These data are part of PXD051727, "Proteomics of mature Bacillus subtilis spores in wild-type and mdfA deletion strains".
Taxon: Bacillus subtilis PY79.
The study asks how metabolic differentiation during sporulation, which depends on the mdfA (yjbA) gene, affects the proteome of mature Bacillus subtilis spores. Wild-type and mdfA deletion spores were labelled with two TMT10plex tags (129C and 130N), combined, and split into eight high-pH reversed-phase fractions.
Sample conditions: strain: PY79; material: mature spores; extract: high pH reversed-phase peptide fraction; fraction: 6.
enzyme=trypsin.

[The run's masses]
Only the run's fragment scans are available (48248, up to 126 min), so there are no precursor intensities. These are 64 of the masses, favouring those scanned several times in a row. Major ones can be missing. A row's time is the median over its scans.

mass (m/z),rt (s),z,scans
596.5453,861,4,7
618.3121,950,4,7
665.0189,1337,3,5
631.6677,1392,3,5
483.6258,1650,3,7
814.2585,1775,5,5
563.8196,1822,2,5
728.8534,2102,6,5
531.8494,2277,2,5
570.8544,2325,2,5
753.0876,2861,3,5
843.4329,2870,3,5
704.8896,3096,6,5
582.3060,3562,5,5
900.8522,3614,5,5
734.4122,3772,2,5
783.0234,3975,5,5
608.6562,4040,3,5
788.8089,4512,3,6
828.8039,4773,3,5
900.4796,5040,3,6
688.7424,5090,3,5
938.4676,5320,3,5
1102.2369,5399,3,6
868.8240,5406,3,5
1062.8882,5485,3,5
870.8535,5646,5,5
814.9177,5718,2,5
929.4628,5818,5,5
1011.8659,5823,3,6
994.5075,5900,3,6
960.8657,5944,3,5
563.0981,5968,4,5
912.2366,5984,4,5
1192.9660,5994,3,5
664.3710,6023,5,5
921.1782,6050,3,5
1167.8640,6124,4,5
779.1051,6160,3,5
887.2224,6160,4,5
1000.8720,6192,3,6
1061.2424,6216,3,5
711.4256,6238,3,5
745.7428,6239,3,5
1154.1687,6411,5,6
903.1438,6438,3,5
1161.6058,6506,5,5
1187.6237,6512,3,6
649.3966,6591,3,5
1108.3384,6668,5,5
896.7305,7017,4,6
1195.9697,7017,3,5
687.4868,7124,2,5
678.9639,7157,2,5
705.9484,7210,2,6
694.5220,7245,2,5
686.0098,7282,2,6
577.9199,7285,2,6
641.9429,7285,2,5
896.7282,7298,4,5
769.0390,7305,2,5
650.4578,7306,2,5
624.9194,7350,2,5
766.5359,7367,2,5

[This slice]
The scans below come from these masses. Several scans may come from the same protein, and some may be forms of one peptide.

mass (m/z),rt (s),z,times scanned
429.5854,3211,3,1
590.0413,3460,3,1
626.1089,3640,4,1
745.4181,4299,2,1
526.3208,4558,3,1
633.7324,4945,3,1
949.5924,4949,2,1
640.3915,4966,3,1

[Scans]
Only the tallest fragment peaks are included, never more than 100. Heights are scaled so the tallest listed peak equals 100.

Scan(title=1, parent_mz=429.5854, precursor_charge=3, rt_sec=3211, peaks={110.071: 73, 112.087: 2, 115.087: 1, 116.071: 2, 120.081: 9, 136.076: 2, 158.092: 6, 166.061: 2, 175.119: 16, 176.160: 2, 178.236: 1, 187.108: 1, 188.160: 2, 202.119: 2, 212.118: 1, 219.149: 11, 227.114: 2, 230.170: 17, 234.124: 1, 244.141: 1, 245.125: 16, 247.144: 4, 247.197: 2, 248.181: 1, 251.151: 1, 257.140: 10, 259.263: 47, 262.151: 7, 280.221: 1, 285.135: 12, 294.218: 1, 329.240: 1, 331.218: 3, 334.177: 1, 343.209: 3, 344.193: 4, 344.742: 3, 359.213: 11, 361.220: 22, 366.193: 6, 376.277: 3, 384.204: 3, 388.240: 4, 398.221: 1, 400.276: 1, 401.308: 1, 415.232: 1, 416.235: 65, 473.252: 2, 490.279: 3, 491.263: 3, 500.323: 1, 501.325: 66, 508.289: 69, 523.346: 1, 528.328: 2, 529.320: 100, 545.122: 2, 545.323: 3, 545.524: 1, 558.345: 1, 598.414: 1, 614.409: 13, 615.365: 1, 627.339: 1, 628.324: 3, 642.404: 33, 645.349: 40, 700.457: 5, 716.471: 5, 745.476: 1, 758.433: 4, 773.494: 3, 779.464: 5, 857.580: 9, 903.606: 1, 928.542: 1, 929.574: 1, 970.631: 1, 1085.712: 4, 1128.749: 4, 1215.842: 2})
Explained peaks:
529.320	b3
110.071	immonium H
508.289	y4
501.325	a3
416.235	b2
645.349	y5
642.404	b4
361.220	y3
230.170	cleaved tag
175.119	y1
245.125	y2-NH3
614.409	a4
285.135	internal HF
219.149	internal FV-CO
359.213	b1
257.140	internal HF-CO
120.081	immonium F
262.151	y2
158.092	y1-NH3
779.464	b5
247.144	internal FV
388.240	a2
344.193	y3-NH3
758.433	y6
491.263	y4-NH3
490.279	y4-H2O
331.218	a1
343.209	y3-H2O
628.324	y5-NH3
384.204	internal HFV
112.087	immonium R-NH3
251.151	internal IH
627.339	y5-H2O
187.108	internal VS
928.542	y8
244.141	y2-H2O
334.177	internal FVS
398.221	b2-H2O
Leading candidate: (+229.16)-EGLIHFVSR
Match confidence: secure

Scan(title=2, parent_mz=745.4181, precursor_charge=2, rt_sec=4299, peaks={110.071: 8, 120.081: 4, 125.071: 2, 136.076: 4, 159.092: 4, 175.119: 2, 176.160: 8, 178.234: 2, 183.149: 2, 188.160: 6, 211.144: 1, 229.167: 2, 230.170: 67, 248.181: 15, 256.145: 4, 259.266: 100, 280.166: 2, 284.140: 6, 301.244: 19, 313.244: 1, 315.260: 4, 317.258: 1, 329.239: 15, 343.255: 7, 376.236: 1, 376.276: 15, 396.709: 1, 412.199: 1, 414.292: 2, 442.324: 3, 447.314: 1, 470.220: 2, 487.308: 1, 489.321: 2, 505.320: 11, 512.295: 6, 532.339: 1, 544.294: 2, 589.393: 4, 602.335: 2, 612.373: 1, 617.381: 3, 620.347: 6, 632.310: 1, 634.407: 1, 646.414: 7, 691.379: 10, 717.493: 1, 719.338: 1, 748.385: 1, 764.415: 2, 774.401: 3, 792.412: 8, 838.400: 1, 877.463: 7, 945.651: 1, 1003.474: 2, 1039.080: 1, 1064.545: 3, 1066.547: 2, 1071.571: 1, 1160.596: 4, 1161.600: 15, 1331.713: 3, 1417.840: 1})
Explained peaks:
230.170	cleaved tag
301.244	a1
329.239	b1
1161.600	y7 isotope
376.276	y1
505.320	y2
691.379	y4
877.463	y5
620.347	y3
1160.596	y7
159.092	immonium W
602.335	y3-H2O
470.220	internal PWW
612.373	b3
487.308	y2-H2O
Leading candidate: (+229.16)-VPWWADEK(+229.16) picked at isotope +1
Match confidence: secure

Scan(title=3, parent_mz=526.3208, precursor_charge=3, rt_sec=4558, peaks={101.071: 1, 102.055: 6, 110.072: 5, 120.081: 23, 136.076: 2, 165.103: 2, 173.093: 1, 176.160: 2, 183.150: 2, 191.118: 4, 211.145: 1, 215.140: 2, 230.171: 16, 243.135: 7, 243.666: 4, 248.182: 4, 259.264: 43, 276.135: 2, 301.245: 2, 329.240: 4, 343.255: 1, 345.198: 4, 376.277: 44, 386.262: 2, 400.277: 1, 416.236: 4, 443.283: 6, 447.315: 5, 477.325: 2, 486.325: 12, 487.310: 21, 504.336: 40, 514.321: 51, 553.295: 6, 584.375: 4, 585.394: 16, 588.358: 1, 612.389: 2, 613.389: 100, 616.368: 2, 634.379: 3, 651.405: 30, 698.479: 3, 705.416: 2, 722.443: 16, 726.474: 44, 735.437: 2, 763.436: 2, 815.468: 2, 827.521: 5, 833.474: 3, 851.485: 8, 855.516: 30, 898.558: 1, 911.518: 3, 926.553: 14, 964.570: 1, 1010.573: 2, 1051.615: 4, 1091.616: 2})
Explained peaks:
613.389	b5
514.321	b4
726.474	b6
376.277	y1
504.336	y2
855.516	b7
651.405	y3
120.081	immonium F
487.310	y2-NH3
722.443	y4
230.171	cleaved tag
585.394	a5
926.553	b8
486.325	y2-H2O
851.485	y5
243.135	internal LE
102.055	immonium E
443.283	b3
827.521	a7
329.240	b1
833.474	y5-H2O
698.479	a6
634.379	y3-NH3
215.140	internal LE-CO
386.262	b2
276.135	internal FQ
301.245	a1
705.416	y4-NH3
898.558	a8
964.570	y6
101.071	immonium Q
Leading candidate: (+229.16)-VGGAVLEAFQK(+229.16)
Match confidence: secure

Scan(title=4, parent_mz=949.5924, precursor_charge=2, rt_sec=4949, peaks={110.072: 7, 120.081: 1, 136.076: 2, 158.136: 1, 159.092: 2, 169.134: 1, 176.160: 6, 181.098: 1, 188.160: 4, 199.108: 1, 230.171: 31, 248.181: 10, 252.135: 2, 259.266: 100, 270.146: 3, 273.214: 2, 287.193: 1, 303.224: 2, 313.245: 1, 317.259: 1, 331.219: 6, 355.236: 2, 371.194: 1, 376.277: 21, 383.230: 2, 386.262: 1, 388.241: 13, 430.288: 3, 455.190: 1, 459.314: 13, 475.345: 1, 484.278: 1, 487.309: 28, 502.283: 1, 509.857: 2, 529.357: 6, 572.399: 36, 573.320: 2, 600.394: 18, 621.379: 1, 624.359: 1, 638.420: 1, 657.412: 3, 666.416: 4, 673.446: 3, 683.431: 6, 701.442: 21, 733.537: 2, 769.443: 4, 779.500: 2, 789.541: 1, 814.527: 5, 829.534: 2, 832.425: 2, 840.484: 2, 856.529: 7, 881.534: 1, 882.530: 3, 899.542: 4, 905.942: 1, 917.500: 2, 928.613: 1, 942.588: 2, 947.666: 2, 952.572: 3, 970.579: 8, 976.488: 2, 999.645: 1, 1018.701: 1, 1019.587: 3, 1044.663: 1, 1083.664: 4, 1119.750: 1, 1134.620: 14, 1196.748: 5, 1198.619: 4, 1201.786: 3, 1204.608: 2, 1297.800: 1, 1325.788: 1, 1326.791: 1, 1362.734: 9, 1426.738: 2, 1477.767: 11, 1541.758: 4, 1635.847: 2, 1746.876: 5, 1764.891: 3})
Explained peaks:
572.399	y3
230.171	cleaved tag
487.309	b3
701.442	b5
376.277	y1
600.394	b4
459.314	a3
388.241	b2
970.579	b8
683.431	b5-H2O
331.219	b1
1196.748	b10
814.527	y5
1083.664	b9
899.542	b7
882.530	b7-H2O isotope
952.572	b8-H2O
270.146	internal PTA
673.446	a5
252.135	internal PTA-H2O
303.224	a1
942.588	a8
383.230	internal PTAI
371.194	internal TPTA
475.345	y2
1297.800	y10
1326.791	b11 isotope
1325.788	b11
881.534	b7-H2O
Leading candidate: (+229.16)-TGVITPTAILEPVK(+229.16) picked at isotope +1
Match confidence: secure

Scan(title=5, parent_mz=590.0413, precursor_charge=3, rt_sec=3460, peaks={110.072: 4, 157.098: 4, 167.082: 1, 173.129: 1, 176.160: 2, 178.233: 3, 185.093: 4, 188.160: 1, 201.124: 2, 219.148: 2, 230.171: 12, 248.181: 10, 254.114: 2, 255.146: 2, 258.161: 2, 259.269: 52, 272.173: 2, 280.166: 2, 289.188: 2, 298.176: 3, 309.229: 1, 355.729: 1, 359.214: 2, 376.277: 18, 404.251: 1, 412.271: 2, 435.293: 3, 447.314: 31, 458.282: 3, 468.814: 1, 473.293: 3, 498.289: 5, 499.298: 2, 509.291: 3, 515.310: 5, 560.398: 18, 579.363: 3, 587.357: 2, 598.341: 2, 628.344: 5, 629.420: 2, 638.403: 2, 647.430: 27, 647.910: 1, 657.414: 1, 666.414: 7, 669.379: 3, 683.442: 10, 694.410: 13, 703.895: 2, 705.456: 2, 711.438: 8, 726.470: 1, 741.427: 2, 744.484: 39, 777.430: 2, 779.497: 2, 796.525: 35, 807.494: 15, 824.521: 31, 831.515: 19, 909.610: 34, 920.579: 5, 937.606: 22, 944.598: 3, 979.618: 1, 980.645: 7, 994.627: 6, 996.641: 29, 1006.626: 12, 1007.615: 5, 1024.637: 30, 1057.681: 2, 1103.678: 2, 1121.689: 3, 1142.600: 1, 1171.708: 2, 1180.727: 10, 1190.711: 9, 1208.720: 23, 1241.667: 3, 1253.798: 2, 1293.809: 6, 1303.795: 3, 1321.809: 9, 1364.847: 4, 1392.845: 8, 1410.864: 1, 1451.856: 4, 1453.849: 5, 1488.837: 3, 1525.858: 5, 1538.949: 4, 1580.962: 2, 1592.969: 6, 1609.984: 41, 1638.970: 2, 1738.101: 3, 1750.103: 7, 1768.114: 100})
Explained peaks:
1768.114	precursor
744.484	y5
796.525	a5
909.610	a6
447.314	y2
824.521	b5
1024.637	b7
996.641	a7
647.430	y4
1208.720	b9
937.606	b6
831.515	y6
376.277	y1
560.398	y3
807.494	b5-NH3
694.410	b4-NH3
1006.626	b7-H2O
230.171	cleaved tag
1180.727	a9
683.442	a4
1321.809	b10
1190.711	b9-H2O
711.438	b4
1392.845	b11
1293.809	a10
498.289	b2-NH3
920.579	b6-NH3
515.310	b2
1007.615	b7-NH3
157.098	internal SP-CO
185.093	internal SP
1364.847	a11
944.598	y7
1121.689	b8
298.176	b3-NH3²⁺
1303.795	b10-H2O
359.214	b1
1253.798	y10
258.161	b2²⁺
705.456	y11²⁺
629.420	y4-H2O
1103.678	b8-H2O
201.124	internal IS
1057.681	y8
167.082	internal SP-H2O
726.470	y5-H2O
404.251	b5-NH3²⁺
173.129	internal IS-CO
Leading candidate: (+229.16)-ERPVLISPSLAK(+229.16)
Match confidence: secure

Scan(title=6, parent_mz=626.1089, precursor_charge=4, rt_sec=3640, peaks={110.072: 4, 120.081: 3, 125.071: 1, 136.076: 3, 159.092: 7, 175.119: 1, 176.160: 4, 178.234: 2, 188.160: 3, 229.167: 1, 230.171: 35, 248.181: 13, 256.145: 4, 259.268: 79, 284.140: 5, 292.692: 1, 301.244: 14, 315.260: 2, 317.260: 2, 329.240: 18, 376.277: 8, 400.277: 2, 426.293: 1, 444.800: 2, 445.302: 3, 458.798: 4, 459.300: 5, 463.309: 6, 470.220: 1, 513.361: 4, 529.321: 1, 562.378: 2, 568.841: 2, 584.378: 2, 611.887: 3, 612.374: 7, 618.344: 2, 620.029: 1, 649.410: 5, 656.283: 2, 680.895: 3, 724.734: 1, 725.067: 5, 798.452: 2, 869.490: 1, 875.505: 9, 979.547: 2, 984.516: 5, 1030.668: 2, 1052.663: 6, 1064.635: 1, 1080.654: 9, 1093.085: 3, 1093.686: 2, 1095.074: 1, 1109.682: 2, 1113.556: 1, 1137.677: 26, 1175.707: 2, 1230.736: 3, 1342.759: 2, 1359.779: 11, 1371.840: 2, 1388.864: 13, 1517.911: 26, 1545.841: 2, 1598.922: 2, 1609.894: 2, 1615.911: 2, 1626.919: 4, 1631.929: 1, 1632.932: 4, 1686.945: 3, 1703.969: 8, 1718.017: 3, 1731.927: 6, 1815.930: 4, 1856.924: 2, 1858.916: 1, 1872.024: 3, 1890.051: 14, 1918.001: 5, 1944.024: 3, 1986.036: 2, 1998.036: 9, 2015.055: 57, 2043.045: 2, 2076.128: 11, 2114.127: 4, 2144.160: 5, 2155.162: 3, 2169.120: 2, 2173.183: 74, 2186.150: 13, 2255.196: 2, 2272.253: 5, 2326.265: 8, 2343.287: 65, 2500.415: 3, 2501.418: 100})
Explained peaks:
2501.418	precursor
2173.183	y14
230.171	cleaved tag
1517.911	y9
329.240	b1
1890.051	y12
301.244	a1
1388.864	y8
2076.128	y13
875.505	y6
1703.969	y11
376.277	y1
612.374	b3
159.092	immonium W
463.309	y2
725.067	y14³⁺
649.410	y4
984.516	b6
1632.932	y10
1626.919	b9
445.302	y2-H2O
1686.945	y11-NH3
2155.162	y14-H2O
1615.911	y10-NH3
1598.922	a9
562.378	y3
798.452	b4
618.344	b11³⁺
584.378	a3
656.283	internal PWWAD
1371.840	y8-NH3
1609.894	b9-NH3
426.293	b2
869.490	b5
1113.556	b7
470.220	internal PWW
Leading candidate: (+229.16)-VPWWADEK(+229.16)RPESVSK(+229.16)
Match confidence: secure

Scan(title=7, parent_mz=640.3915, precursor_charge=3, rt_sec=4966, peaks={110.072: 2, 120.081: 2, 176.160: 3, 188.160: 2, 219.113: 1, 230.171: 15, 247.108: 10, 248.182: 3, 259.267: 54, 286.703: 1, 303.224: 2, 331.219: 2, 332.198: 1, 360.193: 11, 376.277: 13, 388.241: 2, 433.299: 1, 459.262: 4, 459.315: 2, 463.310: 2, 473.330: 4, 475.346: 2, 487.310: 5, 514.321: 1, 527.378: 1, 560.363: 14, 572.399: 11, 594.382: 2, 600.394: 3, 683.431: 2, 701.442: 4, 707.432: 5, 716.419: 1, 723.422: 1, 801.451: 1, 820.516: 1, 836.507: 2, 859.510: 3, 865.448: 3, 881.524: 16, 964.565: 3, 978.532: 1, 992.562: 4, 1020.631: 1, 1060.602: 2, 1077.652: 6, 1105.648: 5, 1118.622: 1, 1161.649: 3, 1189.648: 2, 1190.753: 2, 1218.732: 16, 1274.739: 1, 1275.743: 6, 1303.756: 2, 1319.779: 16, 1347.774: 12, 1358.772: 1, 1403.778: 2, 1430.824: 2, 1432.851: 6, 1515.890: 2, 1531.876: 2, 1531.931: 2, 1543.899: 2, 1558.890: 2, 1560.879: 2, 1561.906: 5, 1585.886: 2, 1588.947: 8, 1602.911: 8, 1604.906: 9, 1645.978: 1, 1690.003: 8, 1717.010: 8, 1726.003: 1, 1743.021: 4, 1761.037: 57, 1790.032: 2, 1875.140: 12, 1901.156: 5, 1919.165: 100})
Explained peaks:
1919.165	precursor
1218.732	y9
1319.779	y10
230.171	cleaved tag
376.277	y1
1347.774	b11
572.399	y3
1588.947	y13
487.310	b3
701.442	b5
600.394	b4
459.315	a3
331.219	b1
1543.899	b13
388.241	b2
475.346	y2
303.224	a1
683.431	b5-H2O
836.507	y5
1531.931	y12
723.422	y4
1020.631	y7
286.703	y3²⁺
Leading candidate: (+229.16)-TGVITPTAILEPVK(+229.16) with a sodium ion in place of a proton (+21.982 Da); the site is not settled
Match confidence: probable

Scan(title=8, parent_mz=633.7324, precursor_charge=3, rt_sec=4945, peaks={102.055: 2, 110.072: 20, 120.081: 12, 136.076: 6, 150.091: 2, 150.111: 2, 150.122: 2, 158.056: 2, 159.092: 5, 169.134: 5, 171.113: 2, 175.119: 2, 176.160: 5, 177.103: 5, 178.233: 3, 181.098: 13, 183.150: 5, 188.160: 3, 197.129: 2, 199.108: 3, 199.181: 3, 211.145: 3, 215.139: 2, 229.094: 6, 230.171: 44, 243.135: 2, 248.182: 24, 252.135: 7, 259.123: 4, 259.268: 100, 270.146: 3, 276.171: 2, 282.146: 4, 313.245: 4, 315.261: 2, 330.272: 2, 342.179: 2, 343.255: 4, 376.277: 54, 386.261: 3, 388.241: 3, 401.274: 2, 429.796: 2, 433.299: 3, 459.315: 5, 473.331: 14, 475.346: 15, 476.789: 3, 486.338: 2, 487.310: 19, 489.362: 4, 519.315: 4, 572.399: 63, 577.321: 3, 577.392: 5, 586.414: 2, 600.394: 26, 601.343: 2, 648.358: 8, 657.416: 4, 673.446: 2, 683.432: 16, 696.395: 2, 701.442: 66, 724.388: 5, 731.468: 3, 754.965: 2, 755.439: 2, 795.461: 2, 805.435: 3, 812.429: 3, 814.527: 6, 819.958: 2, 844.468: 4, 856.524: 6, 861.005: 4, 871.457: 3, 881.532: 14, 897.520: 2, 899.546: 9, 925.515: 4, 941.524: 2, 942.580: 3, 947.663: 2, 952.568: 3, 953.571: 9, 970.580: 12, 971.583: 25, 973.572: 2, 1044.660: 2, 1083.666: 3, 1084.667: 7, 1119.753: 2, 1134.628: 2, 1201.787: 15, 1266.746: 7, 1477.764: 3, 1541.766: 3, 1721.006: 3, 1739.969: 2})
Explained peaks:
701.442	b5
572.399	y3
376.277	y1
230.171	cleaved tag
600.394	b4
971.583	b8 isotope
487.310	b3
683.432	b5-H2O
475.346	y2
881.532	b7-H2O
970.580	b8
899.546	b7
953.571	b8-H2O isotope
1084.667	b9 isotope
252.135	internal PTA-H2O
814.527	y5
459.315	a3
952.568	b8-H2O
270.146	internal PTA
942.580	a8
388.241	b2
1083.666	b9
673.446	a5
102.055	immonium E
Leading candidate: (+229.16)-TGVITPTAILEPVK(+229.16) picked at isotope +2
Match confidence: secure

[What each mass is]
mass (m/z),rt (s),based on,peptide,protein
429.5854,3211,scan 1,(+229.16)-EGLIHFVSR,ligA
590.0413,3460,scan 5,(+229.16)-ERPVLISPSLAK(+229.16),gerKA
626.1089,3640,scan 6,(+229.16)-VPWWADEK(+229.16)RPESVSK(+229.16),gerKA
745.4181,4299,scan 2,(+229.16)-VPWWADEK(+229.16) picked at isotope +1,gerKA
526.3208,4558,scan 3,(+229.16)-VGGAVLEAFQK(+229.16),ligA
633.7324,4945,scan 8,(+229.16)-TGVITPTAILEPVK(+229.16) picked at isotope +2,ligA
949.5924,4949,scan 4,(+229.16)-TGVITPTAILEPVK(+229.16) picked at isotope +1,ligA
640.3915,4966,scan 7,(+229.16)-TGVITPTAILEPVK(+229.16) + a sodium ion in place of a proton (+21.982 Da) (site open),ligA

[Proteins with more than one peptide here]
- Scans 1, 3, 4, 7 and 8: 3 peptides of DNA ligase (ligA, O31498). These scans cover residues 64-74, 330-343 and 433-441 of its 668 residues.
- Scans 2, 5 and 6: 3 peptides of Spore germination protein KA (gerKA, P49939). These scans cover residues 31-42 and 497-511 of its 544 residues.